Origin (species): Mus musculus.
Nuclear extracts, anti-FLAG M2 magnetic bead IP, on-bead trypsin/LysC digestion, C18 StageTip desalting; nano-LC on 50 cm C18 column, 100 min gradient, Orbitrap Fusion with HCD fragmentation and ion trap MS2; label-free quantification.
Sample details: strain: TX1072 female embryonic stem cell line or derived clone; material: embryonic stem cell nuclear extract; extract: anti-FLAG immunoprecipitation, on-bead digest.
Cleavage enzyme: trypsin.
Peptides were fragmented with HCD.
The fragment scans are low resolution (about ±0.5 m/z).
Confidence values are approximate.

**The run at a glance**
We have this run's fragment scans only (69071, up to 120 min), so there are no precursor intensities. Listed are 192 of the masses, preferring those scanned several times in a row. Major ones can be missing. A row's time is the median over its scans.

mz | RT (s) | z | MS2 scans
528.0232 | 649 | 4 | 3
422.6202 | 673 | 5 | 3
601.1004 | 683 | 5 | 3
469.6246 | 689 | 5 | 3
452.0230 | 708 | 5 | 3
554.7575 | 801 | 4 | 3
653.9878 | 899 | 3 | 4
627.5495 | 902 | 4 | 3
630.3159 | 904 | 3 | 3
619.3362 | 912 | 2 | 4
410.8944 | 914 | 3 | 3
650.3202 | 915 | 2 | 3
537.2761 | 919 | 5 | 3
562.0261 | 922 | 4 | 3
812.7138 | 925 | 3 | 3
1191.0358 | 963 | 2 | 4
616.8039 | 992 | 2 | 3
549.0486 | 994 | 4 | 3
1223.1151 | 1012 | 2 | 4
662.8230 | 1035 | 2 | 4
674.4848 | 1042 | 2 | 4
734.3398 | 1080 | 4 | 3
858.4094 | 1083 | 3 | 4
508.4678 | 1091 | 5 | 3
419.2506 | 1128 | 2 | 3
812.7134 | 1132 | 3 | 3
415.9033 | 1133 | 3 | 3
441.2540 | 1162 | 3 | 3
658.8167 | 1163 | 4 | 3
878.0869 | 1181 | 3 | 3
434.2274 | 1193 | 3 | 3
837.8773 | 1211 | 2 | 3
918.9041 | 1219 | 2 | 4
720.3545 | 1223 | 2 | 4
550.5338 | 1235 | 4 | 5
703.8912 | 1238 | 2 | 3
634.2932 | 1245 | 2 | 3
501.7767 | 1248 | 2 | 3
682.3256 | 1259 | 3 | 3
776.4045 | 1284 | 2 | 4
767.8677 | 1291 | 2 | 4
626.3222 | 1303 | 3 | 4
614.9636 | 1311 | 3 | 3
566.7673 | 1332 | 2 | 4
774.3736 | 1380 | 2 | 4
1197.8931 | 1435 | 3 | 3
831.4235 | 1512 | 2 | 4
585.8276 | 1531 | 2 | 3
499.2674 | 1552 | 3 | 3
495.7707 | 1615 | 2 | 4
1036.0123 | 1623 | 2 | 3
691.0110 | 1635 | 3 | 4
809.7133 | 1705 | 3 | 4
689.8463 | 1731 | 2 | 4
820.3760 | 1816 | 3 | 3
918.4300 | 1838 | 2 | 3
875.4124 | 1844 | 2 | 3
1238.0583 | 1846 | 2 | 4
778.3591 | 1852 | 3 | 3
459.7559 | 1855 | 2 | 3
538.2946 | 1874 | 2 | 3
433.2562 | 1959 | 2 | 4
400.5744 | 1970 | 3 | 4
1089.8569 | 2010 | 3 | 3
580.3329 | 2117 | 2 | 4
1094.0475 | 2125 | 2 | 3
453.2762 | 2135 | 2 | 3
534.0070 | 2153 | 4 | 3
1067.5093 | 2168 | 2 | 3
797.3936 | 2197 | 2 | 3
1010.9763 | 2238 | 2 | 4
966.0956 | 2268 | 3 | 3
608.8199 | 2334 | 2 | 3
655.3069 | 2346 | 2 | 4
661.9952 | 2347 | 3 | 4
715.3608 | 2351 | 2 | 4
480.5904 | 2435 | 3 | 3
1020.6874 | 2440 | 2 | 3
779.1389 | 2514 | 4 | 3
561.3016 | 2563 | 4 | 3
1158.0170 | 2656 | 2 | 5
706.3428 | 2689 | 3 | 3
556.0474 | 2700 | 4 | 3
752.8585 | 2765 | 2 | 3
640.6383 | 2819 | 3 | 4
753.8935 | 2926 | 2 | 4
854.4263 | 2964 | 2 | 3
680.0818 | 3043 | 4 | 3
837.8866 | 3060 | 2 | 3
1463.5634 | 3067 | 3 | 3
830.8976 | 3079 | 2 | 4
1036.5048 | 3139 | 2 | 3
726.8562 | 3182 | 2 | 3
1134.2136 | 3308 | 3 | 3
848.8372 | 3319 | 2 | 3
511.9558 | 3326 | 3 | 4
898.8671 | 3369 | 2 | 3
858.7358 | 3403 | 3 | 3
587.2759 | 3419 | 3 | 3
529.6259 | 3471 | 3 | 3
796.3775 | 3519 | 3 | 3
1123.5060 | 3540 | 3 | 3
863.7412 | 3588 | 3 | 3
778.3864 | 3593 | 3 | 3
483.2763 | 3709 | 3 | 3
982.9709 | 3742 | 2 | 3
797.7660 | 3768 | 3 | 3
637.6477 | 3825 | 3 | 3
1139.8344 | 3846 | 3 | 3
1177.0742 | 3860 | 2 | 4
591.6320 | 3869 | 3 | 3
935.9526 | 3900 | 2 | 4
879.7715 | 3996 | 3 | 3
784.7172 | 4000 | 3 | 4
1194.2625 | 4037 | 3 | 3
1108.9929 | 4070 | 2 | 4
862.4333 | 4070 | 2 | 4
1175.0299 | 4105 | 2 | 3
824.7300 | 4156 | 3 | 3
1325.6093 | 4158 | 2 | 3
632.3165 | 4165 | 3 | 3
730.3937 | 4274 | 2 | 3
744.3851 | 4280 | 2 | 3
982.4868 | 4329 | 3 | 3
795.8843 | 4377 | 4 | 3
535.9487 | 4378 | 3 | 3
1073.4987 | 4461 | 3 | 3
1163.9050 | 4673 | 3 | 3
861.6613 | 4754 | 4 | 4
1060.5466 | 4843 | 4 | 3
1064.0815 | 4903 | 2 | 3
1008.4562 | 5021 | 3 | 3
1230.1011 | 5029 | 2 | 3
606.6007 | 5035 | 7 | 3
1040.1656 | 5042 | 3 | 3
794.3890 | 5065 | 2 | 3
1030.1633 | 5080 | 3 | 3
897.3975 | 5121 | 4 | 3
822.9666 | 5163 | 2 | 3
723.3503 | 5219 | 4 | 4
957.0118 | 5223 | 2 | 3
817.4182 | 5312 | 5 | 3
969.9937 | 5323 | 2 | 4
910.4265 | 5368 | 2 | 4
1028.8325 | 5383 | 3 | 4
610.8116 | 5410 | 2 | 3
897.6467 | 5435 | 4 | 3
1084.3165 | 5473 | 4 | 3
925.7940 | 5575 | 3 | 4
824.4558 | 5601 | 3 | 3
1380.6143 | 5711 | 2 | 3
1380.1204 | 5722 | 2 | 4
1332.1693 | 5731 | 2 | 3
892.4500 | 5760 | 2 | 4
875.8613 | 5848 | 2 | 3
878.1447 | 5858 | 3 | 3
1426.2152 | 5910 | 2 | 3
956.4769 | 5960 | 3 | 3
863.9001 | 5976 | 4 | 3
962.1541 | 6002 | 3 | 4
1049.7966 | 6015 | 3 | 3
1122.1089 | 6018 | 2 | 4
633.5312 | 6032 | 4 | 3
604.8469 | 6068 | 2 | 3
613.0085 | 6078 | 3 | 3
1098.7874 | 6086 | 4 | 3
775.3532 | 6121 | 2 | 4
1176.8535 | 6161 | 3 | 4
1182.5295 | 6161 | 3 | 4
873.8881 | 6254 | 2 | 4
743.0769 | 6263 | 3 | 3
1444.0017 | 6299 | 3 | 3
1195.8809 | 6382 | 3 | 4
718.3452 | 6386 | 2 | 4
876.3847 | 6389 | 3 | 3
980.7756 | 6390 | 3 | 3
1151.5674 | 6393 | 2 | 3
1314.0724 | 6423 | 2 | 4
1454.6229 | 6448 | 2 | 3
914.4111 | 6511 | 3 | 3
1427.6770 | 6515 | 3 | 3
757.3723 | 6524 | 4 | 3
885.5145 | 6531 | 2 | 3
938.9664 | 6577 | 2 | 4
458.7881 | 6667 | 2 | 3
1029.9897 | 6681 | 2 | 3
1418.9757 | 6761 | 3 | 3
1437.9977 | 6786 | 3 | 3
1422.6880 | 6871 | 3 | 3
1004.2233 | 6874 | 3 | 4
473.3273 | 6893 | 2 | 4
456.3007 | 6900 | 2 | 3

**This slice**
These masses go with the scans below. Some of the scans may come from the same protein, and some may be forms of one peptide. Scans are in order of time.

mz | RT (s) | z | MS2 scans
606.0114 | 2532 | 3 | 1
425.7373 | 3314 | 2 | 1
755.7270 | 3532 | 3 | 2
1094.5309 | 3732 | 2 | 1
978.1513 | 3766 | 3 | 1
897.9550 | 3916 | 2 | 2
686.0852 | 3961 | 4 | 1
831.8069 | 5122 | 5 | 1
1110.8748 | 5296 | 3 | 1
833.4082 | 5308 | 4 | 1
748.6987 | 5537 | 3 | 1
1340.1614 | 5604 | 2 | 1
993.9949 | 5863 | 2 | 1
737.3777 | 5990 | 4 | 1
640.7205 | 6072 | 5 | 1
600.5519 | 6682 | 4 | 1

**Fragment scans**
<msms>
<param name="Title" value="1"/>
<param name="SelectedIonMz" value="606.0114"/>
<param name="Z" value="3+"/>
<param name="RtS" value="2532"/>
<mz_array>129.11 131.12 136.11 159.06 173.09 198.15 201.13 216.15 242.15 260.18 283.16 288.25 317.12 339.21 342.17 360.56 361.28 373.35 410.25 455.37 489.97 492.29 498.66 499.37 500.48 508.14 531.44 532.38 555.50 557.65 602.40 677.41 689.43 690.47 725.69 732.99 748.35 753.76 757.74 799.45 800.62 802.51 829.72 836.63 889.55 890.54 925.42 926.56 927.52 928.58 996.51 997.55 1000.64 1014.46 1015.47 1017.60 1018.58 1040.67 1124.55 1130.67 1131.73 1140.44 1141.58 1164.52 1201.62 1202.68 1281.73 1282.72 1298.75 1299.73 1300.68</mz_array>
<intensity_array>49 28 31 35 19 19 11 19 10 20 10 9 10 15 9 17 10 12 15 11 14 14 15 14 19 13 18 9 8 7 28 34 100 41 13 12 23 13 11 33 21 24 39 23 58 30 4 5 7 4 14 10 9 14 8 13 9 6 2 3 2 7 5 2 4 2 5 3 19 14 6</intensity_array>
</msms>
Putative peptide: ASGSSKPAIQSISASALLK - 99%
Peak labels: {"260.18": "y2 +LK", "373.35": "y3 +L", "531.44": "y5 +SA", "602.40": "y6 +A", "689.43": "y7 +S", "802.51": "y8 +I", "889.55": "y9 +S", "1017.60": "y10 +Q", "1130.67": "y11 +I", "1201.62": "y12 +A", "1298.75": "y13 +P", "757.74": "y15(2+) +SK", "829.72": "y17(2+) +GS", "159.06": "b2 +AS", "216.15": "b3 +G", "799.45": "b9", "927.52": "b10 +Q", "1014.46": "b11 +S", "508.14": "b11(2+)", "129.11": "y1-H2O", "242.15": "y2-H2O", "500.48": "y10-H2O(2+)", "1281.73": "y13-NH3", "198.15": "b3-H2O", "455.37": "b10-H2O(2+)", "996.51": "b11-H2O", "555.50": "b12-H2O(2+)", "131.12": "a2", "532.38": "y5 M+1", "690.47": "y7 M+1", "800.62": "b9 M+1", "890.54": "y9 M+1", "928.58": "b10 M+1", "997.55": "b11-H2O M+1", "1015.47": "b11 M+1", "1018.58": "y10 M+1", "1131.73": "y11 M+1", "1202.68": "y12 M+1", "1282.72": "y13-NH3 M+1", "1299.73": "y13 M+1"}

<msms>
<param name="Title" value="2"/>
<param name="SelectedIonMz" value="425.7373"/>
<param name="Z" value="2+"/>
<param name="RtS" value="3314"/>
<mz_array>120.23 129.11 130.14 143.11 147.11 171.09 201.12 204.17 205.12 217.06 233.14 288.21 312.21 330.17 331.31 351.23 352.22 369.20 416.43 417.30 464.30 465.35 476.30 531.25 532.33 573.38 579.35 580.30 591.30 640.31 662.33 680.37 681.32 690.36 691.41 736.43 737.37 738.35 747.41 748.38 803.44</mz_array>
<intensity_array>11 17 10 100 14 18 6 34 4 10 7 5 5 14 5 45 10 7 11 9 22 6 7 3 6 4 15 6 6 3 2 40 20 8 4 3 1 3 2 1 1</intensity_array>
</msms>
Putative peptide: GLTDIFGK - 99%
Peak labels: {"147.11": "y1 +K", "204.17": "y2 +G", "351.23": "y3 +F", "464.30": "y4 +I", "579.35": "y5 +D", "680.37": "y6 +T", "171.09": "b2 +GL", "129.11": "y1-H2O", "662.33": "y6-H2O", "369.20": "b4-H2O", "143.11": "a2", "120.23": "imm. F", "352.22": "y3 M+1", "465.35": "y4 M+1", "580.30": "y5 M+1", "681.32": "y6 M+1"}

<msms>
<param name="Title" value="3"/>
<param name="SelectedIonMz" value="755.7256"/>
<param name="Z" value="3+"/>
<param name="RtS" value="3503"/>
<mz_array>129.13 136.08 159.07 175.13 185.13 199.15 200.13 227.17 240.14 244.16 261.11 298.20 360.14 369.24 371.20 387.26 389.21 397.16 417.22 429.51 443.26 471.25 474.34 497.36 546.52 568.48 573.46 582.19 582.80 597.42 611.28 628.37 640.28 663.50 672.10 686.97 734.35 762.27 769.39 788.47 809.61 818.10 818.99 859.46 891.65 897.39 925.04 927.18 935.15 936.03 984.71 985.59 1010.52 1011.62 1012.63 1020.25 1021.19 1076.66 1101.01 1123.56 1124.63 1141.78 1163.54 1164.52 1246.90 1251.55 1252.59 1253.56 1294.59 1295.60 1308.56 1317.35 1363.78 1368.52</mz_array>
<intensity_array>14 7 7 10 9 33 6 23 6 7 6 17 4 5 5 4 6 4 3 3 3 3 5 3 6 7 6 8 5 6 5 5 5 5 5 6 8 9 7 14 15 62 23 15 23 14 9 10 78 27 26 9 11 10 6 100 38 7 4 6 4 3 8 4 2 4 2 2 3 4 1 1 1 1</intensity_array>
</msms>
Putative peptide: IIAVSFPSTANEENFRSNLR - 99%
Peak labels: {"175.13": "y1 +R", "582.80": "y9(2+)", "769.39": "y13(2+)", "818.10": "y14(2+) +P", "891.65": "y15(2+) +F", "935.15": "y16(2+) +S", "984.71": "y17(2+) +V", "1020.25": "y18(2+) +A", "1076.66": "y19(2+) +I", "227.17": "b2 +II", "298.20": "b3 +A", "471.25": "y4-H2O", "628.37": "y5-NH3", "199.15": "a2", "369.24": "a4"}

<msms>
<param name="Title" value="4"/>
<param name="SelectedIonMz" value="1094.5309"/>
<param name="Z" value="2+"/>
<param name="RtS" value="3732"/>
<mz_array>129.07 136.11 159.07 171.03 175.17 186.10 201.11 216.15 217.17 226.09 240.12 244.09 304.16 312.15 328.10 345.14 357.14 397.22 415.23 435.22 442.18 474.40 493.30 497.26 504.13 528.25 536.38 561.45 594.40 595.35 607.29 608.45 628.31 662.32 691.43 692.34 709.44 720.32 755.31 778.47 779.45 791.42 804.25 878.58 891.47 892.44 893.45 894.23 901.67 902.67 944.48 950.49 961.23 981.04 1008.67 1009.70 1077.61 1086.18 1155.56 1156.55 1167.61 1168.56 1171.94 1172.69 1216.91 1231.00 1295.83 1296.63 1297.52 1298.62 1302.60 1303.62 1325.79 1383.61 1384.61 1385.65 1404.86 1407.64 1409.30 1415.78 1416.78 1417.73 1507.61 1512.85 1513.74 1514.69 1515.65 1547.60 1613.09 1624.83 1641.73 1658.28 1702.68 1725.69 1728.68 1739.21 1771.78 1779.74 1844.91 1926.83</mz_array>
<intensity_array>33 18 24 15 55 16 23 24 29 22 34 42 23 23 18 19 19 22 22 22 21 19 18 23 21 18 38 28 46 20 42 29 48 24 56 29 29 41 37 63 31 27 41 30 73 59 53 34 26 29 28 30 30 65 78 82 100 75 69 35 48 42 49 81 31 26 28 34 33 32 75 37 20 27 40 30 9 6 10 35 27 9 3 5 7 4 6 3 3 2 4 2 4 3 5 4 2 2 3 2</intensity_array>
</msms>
Putative peptide: GISEGDDVLFFDDSPPPRPK - 99%
Peak labels: {"244.09": "y2 +PK", "497.26": "y4 +PR", "594.40": "y5 +P", "691.43": "y6 +P", "778.47": "y7 +S", "1008.67": "y9 +DD", "1155.56": "y10 +F", "1302.60": "y11 +F", "1415.78": "y12 +L", "901.67": "y16(2+)", "1009.70": "y18(2+) +SE", "171.03": "b2 +GI", "129.07": "y1-H2O", "226.09": "y2-H2O", "240.12": "b3-H2O", "755.31": "b8-H2O", "1771.78": "b17-NH3", "1926.83": "b18-H2O", "595.35": "y5 M+1", "692.34": "y6 M+1", "779.45": "y7 M+1", "1156.55": "y10 M+1", "1303.62": "y11 M+1", "1416.78": "y12 M+1"}

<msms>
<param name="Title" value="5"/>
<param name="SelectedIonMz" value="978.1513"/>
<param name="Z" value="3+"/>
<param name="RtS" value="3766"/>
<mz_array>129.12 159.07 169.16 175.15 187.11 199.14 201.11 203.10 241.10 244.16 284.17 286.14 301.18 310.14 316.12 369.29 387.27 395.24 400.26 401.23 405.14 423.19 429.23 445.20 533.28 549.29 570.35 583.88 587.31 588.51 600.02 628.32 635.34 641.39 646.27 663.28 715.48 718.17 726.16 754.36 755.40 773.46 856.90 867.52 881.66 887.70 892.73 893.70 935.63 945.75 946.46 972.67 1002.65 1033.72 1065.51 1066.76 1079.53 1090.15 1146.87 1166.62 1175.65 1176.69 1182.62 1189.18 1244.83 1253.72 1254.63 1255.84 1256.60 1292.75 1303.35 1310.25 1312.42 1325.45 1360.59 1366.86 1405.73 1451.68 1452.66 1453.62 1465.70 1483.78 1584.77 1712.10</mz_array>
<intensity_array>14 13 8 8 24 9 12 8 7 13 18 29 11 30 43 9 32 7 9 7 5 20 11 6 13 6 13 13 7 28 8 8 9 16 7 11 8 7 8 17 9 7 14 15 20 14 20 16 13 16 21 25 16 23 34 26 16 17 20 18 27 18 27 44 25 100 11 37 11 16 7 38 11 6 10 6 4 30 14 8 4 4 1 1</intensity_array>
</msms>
Putative peptide: GDHLFALLSSETQQDDPVTYKGFVHK - 99%
Peak labels: {"284.17": "y2 +HK", "587.31": "y5 +GFV", "715.48": "y6 +K", "1175.65": "y10", "1405.73": "y12 +DD", "946.46": "y16(2+)", "1033.72": "y18(2+) +SS", "1090.15": "y19(2+) +L", "1146.87": "y20(2+) +L", "1255.84": "y22(2+) +FA", "1312.42": "y23(2+) +L", "310.14": "b3 +GDH", "423.19": "b4 +L", "641.39": "b6 +FA", "754.36": "b7 +L", "867.52": "b8 +L", "1325.45": "b24(2+)", "129.12": "y1-H2O", "1303.35": "y23-H2O(2+)", "405.14": "b4-H2O", "1253.72": "b12-H2O", "395.24": "a4", "570.35": "b5 or y5-NH3", "588.51": "y10(2+) or y15(3+)", "755.40": "b7 M+1", "1176.69": "y10 M+1", "1254.63": "b12-H2O M+1"}

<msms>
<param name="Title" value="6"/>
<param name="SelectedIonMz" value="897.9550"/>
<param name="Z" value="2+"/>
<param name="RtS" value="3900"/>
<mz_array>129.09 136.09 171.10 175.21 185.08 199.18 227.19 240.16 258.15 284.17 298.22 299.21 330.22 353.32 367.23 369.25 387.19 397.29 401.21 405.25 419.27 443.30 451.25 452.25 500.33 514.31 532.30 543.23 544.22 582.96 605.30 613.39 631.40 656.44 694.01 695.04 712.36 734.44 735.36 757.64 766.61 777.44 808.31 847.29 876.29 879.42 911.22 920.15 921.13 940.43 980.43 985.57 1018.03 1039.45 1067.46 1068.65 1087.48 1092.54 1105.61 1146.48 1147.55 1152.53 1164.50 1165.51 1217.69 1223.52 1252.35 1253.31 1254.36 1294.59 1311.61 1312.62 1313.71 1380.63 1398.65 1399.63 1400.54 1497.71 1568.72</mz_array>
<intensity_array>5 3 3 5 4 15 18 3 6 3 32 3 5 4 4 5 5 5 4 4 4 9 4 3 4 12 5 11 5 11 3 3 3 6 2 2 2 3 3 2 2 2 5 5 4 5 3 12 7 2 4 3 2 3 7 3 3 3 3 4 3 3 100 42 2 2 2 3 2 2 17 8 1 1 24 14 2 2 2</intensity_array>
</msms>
Relative to scan 3, the neutral mass is about 470.26 Da lighter. Recurring here: that scan's b2, b3 and y1. Moved by the same mass, divided by the ion's charge: that scan's y14(2+) to 582.96 (y10(2+) here), y15(2+) to 656.44 (y11(2+) here).
Putative peptide: IIAVSFPSTANEENFR - 99%
Peak labels: {"175.21": "y1 +R", "808.31": "y6", "879.42": "y7 +A", "980.43": "y8 +T", "1067.46": "y9 +S", "1164.50": "y10 +P", "582.96": "y10(2+)", "1311.61": "y11 +F", "656.44": "y11(2+)", "1398.65": "y12 +S", "1497.71": "y13 +V", "1568.72": "y14 +A", "227.19": "b2 +II", "298.22": "b3 +A", "397.29": "b4 +V", "631.40": "b6 +SF", "419.27": "y3-NH3", "1146.48": "y10-H2O", "1294.59": "y11-NH3", "1380.63": "y12-H2O", "613.39": "b6-H2O", "199.18": "a2", "369.25": "a4", "1068.65": "y9 M+1", "1165.51": "y10 M+1", "1312.62": "y11 M+1", "1399.63": "y12 M+1"}

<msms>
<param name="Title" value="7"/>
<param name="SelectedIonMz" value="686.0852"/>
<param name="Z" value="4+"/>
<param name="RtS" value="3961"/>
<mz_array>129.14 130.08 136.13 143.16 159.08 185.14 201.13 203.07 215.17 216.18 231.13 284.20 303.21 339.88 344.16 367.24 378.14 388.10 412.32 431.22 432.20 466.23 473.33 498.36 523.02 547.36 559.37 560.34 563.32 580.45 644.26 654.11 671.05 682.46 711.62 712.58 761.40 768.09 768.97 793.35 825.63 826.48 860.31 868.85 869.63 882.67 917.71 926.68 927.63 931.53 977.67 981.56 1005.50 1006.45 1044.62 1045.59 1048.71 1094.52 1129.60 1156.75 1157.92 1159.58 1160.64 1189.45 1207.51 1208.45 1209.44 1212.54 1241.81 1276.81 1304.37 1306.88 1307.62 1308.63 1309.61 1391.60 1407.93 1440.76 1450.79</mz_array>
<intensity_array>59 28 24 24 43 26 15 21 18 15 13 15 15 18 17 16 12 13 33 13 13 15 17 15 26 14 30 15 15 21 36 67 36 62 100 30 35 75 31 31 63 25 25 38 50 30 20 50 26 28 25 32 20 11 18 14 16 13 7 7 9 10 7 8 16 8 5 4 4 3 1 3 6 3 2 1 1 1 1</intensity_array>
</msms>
Putative peptide: KSPVFSDEDSDLDFDIGKLEQQTK - 99%
Peak labels: {"931.53": "y8", "466.23": "y8(2+)", "1044.62": "y9 +I", "523.02": "y9(2+)", "1159.58": "y10 +D", "580.45": "y10(2+)", "1306.88": "y11 +F", "654.11": "y11(2+)", "711.62": "y12(2+) +D", "768.09": "y13(2+) +L", "825.63": "y14(2+) +D", "868.85": "y15(2+) +S", "926.68": "y16(2+) +D", "1048.71": "y18(2+) +DE", "412.32": "b4", "559.37": "b5 +F", "761.40": "b7 +SD", "1005.50": "b9 +ED", "1207.51": "b11 +SD", "129.14": "y1-H2O", "231.13": "y2-NH3", "917.71": "y16-H2O(2+)", "1156.75": "y20-H2O(2+)", "1189.45": "b11-H2O", "1006.45": "b9 M+1", "1045.59": "y9 M+1", "1160.64": "y10 M+1", "1208.45": "b11 M+1"}

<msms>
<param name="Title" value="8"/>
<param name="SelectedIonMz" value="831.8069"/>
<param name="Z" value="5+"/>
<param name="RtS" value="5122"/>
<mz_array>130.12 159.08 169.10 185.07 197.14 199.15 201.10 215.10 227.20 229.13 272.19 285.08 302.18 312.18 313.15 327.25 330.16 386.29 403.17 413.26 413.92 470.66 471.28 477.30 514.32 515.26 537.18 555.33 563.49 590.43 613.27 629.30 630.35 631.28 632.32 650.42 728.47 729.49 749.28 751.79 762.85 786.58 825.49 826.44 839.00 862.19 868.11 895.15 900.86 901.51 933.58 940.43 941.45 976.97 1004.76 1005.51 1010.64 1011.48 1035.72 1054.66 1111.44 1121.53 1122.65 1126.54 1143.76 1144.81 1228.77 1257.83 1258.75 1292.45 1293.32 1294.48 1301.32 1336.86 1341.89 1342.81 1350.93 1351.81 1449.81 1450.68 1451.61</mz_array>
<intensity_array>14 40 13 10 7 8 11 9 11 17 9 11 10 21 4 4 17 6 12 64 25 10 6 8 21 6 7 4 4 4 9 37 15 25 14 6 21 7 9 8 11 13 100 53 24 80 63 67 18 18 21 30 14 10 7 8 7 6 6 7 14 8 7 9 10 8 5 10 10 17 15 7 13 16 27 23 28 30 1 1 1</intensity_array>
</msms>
Putative peptide: LLLHLEELQMEHDIRHYDLDSVPMTWDPVDQNPR - 99%
Peak labels: {"272.19": "y2 +PR", "386.29": "y3 +N", "514.32": "y4 +Q", "629.30": "y5 +D", "728.47": "y6 +V", "825.49": "y7 +P", "413.26": "y7(2+)", "940.43": "y8 +D", "1126.54": "y9 +W", "227.20": "b2 +LL", "477.30": "b4 +LH", "590.43": "b5 +L", "1143.76": "b18(2+)", "1257.83": "b20(2+) +LD", "839.00": "b20(3+)", "1301.32": "b21(2+) +S", "868.11": "b21(3+)", "1350.93": "b22(2+) +V", "900.86": "b22(3+)", "976.97": "b24(3+) +PM", "1341.89": "b22-H2O(2+)", "199.15": "a2", "933.58": "a8 or b23(3+)", "159.08": "imm. W", "515.26": "y4 M+1", "630.35": "y5 M+1", "729.49": "y6 M+1", "826.44": "y7 M+1", "941.45": "y8 M+1"}

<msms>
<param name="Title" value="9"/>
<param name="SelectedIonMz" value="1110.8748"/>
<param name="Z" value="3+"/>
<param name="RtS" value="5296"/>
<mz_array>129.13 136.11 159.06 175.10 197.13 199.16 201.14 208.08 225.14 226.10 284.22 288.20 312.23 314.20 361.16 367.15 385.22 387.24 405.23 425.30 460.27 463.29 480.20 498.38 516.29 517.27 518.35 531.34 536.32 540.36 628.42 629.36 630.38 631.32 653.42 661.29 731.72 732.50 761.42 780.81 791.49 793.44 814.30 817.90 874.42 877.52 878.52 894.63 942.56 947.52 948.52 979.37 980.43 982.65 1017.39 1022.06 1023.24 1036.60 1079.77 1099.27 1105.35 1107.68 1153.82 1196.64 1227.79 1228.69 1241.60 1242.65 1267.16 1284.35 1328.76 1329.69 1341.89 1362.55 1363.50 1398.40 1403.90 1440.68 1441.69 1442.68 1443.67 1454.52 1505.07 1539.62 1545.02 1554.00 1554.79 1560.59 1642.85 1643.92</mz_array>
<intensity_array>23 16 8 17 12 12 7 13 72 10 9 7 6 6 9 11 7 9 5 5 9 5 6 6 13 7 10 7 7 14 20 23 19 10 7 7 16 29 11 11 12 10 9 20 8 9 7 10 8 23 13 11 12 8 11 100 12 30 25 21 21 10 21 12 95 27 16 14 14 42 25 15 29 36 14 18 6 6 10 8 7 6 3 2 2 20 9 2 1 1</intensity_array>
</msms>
Putative peptide: SHPTILDIPNQLYYDGELQACADVVDRER - 99%
Peak labels: {"175.10": "y1 +R", "460.27": "y3 +RE", "288.20": "y4(2+) +D", "387.24": "y6(2+) +VV", "480.20": "y8(2+) +AD", "1560.59": "y14", "1227.79": "y21(2+)", "1284.35": "y22(2+) +I", "1341.89": "y23(2+) +D", "1398.40": "y24(2+) +L", "1454.52": "y25(2+) +I", "1554.00": "y27(2+) +PT", "1036.60": "y27(3+)", "225.14": "b2 +SH", "536.32": "b5 +PTI", "877.52": "b8 +LDI", "979.37": "b17(2+)", "942.56": "y8-NH3", "405.23": "b4-H2O", "518.35": "b5-H2O", "197.13": "a2", "136.11": "imm. Y"}

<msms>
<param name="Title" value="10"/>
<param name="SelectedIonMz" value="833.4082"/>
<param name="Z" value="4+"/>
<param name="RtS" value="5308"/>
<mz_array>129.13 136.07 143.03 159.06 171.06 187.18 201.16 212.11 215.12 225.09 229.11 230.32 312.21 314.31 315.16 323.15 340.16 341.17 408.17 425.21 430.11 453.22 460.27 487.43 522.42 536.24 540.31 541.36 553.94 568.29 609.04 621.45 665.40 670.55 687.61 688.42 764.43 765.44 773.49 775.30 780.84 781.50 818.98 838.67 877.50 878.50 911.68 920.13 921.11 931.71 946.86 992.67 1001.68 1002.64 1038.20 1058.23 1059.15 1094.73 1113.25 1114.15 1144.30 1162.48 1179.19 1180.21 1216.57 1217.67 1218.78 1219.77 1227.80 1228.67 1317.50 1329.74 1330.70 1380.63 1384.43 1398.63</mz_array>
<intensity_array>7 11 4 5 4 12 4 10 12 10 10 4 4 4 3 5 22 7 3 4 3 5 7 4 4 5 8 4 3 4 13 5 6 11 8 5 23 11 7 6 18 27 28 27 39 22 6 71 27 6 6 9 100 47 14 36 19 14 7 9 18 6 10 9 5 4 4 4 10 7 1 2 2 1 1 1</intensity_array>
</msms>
Same neutral mass as scan 9, in a different charge state and at about the same time. The peaks in common include scan 9's b2, b5, b8, y3 and y21(2+).
Putative peptide: SHPTILDIPNQLYYDGELQACADVVDRER - 99%
Peak labels: {"460.27": "y3 +RER", "773.49": "y6 +VVD", "780.84": "y14(2+)", "838.67": "y15(2+) +D", "920.13": "y16(2+) +Y", "1001.68": "y17(2+) +Y", "1058.23": "y18(2+) +L", "1179.19": "y20(2+) +NQ", "1227.80": "y21(2+) +P", "818.98": "y21(3+)", "225.09": "b2 +SH", "212.11": "b4(2+) +PT", "536.24": "b5 +I", "764.43": "b7 +LD", "877.50": "b8 +I", "1216.57": "b11 +PNQ", "609.04": "b11(2+)", "1329.74": "b12 +L", "665.40": "b12(2+)", "992.67": "y17-H2O(2+)", "136.07": "imm. Y", "765.44": "b7 M+1", "878.50": "b8 M+1", "1217.67": "b11 M+1", "1330.70": "b12 M+1"}

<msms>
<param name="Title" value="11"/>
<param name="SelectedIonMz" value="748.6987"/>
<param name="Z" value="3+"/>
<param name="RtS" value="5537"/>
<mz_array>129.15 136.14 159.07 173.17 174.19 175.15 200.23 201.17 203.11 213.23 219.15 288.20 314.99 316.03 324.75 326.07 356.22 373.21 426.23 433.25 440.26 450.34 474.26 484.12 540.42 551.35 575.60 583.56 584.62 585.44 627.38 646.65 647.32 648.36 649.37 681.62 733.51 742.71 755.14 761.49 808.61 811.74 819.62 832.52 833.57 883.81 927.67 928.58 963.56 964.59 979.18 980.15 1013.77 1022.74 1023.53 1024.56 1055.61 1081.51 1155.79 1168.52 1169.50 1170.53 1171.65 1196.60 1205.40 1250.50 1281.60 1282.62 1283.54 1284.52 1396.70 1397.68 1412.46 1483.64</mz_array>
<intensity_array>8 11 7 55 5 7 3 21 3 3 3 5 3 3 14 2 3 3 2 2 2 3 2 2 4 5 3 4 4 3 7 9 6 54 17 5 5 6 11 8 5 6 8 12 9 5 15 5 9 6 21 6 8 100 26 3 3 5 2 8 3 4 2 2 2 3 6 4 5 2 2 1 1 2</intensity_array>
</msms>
Putative peptide: SLSCSEEFRELMALPTFGAR - 99%
Peak labels: {"175.15": "y1 +R", "450.34": "y4 +FGA", "551.35": "y5 +T", "648.36": "y6 +P", "324.75": "y6(2+)", "761.49": "y7 +L", "832.52": "y8 +A", "963.56": "y9 +M", "681.62": "y12(2+) +REL", "755.14": "y13(2+) +F", "819.62": "y14(2+) +E", "927.67": "y16(2+) +SE", "979.18": "y17(2+) +C", "1022.74": "y18(2+) +S", "201.17": "b2 +SL", "288.20": "b3 +S", "1168.52": "b10", "1281.60": "b11 +L", "1483.64": "b13 +MA", "433.25": "y4-NH3", "1013.77": "y18-H2O(2+)", "373.21": "b4-H2O", "173.17": "a2", "649.37": "y6 M+1", "964.59": "y9 M+1", "1169.50": "b10 M+1", "1282.62": "b11 M+1"}

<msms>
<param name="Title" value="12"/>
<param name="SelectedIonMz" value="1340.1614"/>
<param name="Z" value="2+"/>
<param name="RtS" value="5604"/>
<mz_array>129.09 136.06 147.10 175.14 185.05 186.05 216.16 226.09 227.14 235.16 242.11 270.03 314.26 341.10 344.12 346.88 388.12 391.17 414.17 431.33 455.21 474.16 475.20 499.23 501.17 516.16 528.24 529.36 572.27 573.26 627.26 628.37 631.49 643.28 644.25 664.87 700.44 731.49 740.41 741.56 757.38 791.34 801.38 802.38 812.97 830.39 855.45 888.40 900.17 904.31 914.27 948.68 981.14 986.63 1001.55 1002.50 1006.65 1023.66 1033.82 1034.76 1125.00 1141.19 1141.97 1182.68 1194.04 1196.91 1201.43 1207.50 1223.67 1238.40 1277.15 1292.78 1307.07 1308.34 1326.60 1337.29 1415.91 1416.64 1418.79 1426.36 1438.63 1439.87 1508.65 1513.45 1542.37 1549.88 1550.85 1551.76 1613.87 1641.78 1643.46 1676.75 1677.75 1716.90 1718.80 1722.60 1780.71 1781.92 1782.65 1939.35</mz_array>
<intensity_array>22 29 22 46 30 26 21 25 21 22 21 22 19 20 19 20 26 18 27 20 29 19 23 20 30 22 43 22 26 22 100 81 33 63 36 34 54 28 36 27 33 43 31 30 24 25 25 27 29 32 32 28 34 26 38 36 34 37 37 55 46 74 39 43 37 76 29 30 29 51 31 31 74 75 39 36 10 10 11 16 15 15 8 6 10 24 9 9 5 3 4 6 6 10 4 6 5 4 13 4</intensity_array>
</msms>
Putative peptide: QGAACNVLFVNSVDMESLTGPQAISK - 99%
Peak labels: {"147.10": "y1 +K", "643.28": "y6", "700.44": "y7 +G", "801.38": "y8 +T", "914.27": "y9 +L", "1001.55": "y10 +S", "1676.75": "y16", "888.40": "y17(2+) +V", "1125.00": "y21(2+)", "431.33": "b5", "757.38": "b8 +NVL", "904.31": "b9 +F", "1418.79": "b14", "1549.88": "b15 +M", "129.09": "y1-H2O", "216.16": "y2-H2O", "414.17": "b5-NH3", "627.26": "b7-NH3", "740.41": "b8-NH3", "986.63": "b10-NH3", "528.24": "b6-NH3 or y5-H2O", "1550.85": "b15 M+1", "1677.75": "y16 M+1"}

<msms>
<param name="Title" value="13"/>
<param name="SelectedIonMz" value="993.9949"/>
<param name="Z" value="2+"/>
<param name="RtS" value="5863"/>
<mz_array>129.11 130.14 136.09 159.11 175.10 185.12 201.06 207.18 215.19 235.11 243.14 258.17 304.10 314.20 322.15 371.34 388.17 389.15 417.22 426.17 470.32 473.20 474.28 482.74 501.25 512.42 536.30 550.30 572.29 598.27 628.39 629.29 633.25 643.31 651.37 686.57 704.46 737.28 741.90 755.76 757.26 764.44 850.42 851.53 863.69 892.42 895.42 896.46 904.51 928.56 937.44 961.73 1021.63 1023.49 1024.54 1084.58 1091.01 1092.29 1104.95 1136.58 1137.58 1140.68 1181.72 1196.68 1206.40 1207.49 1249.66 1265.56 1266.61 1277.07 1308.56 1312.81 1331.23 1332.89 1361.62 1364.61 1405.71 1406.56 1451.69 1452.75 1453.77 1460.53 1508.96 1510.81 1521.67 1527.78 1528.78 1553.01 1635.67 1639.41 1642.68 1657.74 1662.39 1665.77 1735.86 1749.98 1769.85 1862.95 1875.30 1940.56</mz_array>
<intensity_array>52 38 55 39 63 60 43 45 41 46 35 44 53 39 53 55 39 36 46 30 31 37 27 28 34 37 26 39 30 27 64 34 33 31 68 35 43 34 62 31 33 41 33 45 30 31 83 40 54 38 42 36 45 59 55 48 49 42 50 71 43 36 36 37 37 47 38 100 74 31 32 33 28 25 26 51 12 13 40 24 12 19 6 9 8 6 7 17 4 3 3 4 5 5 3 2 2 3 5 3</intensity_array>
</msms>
Putative peptide: SFSLTSVELQMLTNSCVK - 99%
Peak labels: {"550.30": "y5", "651.37": "y6 +T", "764.44": "y7 +L", "895.42": "y8 +M", "1023.49": "y9 +Q", "512.42": "y9(2+)", "1136.58": "y10 +L", "1265.56": "y11 +E", "1364.61": "y12 +V", "1451.69": "y13 +S", "1665.77": "y15 +LT", "235.11": "b2 +SF", "322.15": "b3 +S", "536.30": "b5 +LT", "851.53": "b8 +SVE", "129.11": "y1-H2O", "1735.86": "y16-NH3", "304.10": "b3-H2O", "417.22": "b4-H2O", "704.46": "b7-H2O", "207.18": "a2", "633.25": "y11(2+) or y6-H2O", "896.46": "y8 M+1", "1137.58": "y10 M+1", "1266.61": "y11 M+1", "1452.75": "y13 M+1"}

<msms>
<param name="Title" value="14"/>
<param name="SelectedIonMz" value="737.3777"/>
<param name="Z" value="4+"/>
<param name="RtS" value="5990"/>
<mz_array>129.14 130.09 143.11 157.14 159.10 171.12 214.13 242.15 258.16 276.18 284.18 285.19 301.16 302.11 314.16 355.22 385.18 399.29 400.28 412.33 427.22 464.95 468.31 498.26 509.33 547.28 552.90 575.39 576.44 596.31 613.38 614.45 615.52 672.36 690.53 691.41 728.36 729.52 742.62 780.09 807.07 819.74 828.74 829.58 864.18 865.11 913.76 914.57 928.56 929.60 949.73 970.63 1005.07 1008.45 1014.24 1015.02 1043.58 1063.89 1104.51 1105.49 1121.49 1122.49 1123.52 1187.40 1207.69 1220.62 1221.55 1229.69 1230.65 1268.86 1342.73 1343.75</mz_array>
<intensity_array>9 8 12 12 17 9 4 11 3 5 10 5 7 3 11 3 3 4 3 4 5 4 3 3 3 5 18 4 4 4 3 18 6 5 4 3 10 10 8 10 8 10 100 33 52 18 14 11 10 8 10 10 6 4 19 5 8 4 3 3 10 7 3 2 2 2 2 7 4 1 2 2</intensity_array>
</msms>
Putative peptide: GILQYDMWNVAPTDLWDWKPLKEK - 99%
Peak labels: {"276.18": "y2 +EK", "614.45": "y5 +PLK", "742.62": "y6 +K", "928.56": "y7 +W", "464.95": "y7(2+)", "1043.58": "y8 +D", "1229.69": "y9 +W", "1342.73": "y10 +L", "729.52": "y11(2+) +D", "780.09": "y12(2+) +T", "828.74": "y13(2+) +P", "552.90": "y13(3+)", "864.18": "y14(2+) +A", "913.76": "y15(2+) +V", "970.63": "y16(2+) +N", "171.12": "b2 +GI", "284.18": "b3 +L", "412.33": "b4 +Q", "575.39": "b5 +Y", "1121.49": "b9", "1220.62": "b10 +V", "129.14": "y1-H2O", "258.16": "y2-H2O", "596.31": "y5-H2O", "1104.51": "b9-NH3", "143.11": "a2", "159.10": "imm. W", "1122.49": "b9 M+1", "1230.65": "y9 M+1", "1343.75": "y10 M+1"}

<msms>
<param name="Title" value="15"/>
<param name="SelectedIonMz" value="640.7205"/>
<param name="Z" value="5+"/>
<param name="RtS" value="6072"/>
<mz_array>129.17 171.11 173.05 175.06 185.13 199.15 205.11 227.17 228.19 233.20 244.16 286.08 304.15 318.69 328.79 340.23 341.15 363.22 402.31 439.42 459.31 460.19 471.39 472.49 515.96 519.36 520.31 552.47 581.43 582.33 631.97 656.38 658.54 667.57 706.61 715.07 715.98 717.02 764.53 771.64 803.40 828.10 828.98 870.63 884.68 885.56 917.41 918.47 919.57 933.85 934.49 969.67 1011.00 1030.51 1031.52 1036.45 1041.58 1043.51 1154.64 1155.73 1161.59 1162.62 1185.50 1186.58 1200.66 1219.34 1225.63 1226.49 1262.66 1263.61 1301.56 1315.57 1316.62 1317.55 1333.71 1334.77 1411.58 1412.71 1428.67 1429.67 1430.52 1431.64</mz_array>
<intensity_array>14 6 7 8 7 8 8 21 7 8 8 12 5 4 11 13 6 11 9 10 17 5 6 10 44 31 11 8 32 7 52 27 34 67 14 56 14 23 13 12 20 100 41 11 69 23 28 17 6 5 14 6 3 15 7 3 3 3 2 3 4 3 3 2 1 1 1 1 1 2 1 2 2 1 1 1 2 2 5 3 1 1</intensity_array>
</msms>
Putative peptide: KDWGWKHDFDLPELVATMLNFHGVSTR - 99%
Peak labels: {"175.06": "y1 +R", "363.22": "y3 +ST", "519.36": "y5 +GV", "656.38": "y6 +H", "328.79": "y6(2+)", "803.40": "y7 +F", "917.41": "y8 +N", "1030.51": "y9 +L", "1161.59": "y10 +M", "581.43": "y10(2+)", "1262.66": "y11 +T", "631.97": "y11(2+)", "717.02": "y13(2+) +VA", "244.16": "b2 +KD", "1315.57": "b10", "658.54": "b10(2+)", "1428.67": "b11 +L", "715.07": "b11(2+)", "828.10": "b13(2+) +PE", "552.47": "b13(3+)", "884.68": "b14(2+) +L", "764.53": "y14-H2O(2+)", "227.17": "b2-NH3", "1036.45": "b8-NH3", "1411.58": "b11-NH3", "1011.00": "b17-H2O(2+)", "402.31": "y7(2+) or a3", "459.31": "y8(2+) or a4", "515.96": "y9(2+) or y14(3+)", "667.57": "y18(3+) or y12(2+)", "520.31": "y5 M+1", "918.47": "y8 M+1", "1031.52": "y9 M+1", "1162.62": "y10 M+1", "1412.71": "b11-NH3 M+1", "1429.67": "b11 M+1"}

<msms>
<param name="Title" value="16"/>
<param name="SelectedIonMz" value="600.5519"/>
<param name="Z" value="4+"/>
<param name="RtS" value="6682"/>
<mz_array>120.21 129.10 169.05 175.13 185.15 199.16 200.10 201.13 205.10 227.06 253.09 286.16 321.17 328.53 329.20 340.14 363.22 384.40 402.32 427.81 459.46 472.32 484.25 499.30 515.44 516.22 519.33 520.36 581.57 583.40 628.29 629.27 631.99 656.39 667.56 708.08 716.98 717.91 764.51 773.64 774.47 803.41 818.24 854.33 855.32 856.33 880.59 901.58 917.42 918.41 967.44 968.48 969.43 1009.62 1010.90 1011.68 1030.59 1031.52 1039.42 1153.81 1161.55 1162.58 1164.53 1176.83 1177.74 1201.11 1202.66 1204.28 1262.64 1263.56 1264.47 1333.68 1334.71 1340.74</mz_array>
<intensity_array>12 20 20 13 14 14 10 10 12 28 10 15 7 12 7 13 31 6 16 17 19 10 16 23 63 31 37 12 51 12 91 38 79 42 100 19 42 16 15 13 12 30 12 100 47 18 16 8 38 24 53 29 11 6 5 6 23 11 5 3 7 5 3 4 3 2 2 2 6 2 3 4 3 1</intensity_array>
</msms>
Relative to scan 15, the neutral mass is about 800.39 Da lighter. The peaks in common include scan 15's y7, y8, y9, y10, y10(2+), y11, y11(2+) and y13(2+). Moved by the same mass, divided by the ion's charge: scan 15's b11 to 628.29 (b5 here), b13(2+) to 427.81 (b7(2+) here), b14(2+) to 484.25 (b8(2+) here).
Putative peptide: HDFDLPELVATMLNFHGVSTR - 99%
Peak labels: {"175.13": "y1 +R", "363.22": "y3 +ST", "519.33": "y5 +GV", "656.39": "y6 +H", "803.41": "y7 +F", "402.32": "y7(2+)", "917.42": "y8 +N", "459.46": "y8(2+)", "1030.59": "y9 +L", "1161.55": "y10 +M", "581.57": "y10(2+)", "1262.64": "y11 +T", "631.99": "y11(2+)", "1333.68": "y12 +A", "667.56": "y12(2+)", "716.98": "y13(2+) +V", "773.64": "y14(2+) +L", "253.09": "b2 +HD", "628.29": "b5 +FDL", "854.33": "b7 +PE", "427.81": "b7(2+)", "967.44": "b8 +L", "484.25": "b8(2+)", "708.08": "y13-H2O(2+)", "764.51": "y14-H2O(2+)", "120.21": "imm. F", "520.36": "y5 M+1", "629.27": "b5 M+1", "855.32": "b7 M+1", "918.41": "y8 M+1", "968.48": "b8 M+1", "1031.52": "y9 M+1", "1162.58": "y10 M+1", "1263.56": "y11 M+1", "1334.71": "y12 M+1"}

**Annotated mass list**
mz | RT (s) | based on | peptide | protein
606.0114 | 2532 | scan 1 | ASGSSKPAIQSISASALLK | Mcm10
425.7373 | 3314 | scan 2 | GLTDIFGK | Rassf8
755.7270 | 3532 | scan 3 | IIAVSFPSTANEENFRSNLR | Tns1
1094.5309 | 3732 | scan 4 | GISEGDDVLFFDDSPPPRPK | Mcm10
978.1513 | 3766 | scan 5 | GDHLFALLSSETQQDDPVTYKGFVHK | Mov10
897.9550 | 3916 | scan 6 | IIAVSFPSTANEENFR | Tns1
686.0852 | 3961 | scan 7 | KSPVFSDEDSDLDFDIGKLEQQTK | Mphosph10
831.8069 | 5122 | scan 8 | LLLHLEELQMEHDIRHYDLDSVPMTWDPVDQNPR | Mov10
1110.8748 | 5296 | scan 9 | SHPTILDIPNQLYYDGELQACADVVDRER | Mov10
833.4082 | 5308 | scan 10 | SHPTILDIPNQLYYDGELQACADVVDRER | Mov10
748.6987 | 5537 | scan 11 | SLSCSEEFRELMALPTFGAR | Mcm10
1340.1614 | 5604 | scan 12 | QGAACNVLFVNSVDMESLTGPQAISK | Tns1
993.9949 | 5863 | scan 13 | SFSLTSVELQMLTNSCVK | Bcr
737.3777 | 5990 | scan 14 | GILQYDMWNVAPTDLWDWKPLKEK | Rrm1
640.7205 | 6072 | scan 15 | KDWGWKHDFDLPELVATMLNFHGVSTR | Tdh
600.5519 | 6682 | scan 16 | HDFDLPELVATMLNFHGVSTR | Tdh

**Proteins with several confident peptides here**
- Scans 1, 4 and 11: 3 peptides of Protein MCM10 homolog (Mcm10, Q0VBD2). These scans cover residues 527-546, 557-575 and 643-662 of its 885 residues.
- Scans 3, 6 and 12: 3 peptides of Tensin-1 (Tns1, E9Q0S6). These scans cover residues 193-212 and 1748-1773 of its 1888 residues.
- Scans 5, 8, 9 and 10: 3 peptides of Putative helicase MOV-10 (Mov10, P23249). These scans cover residues 343-376, 395-420 and 735-763 of its 1004 residues.
- Scans 15 and 16: 2 peptides of L-threonine 3-dehydrogenase, mitochondrial (Tdh, Q8K3F7). These scans cover residues 342-368 of its 373 residues.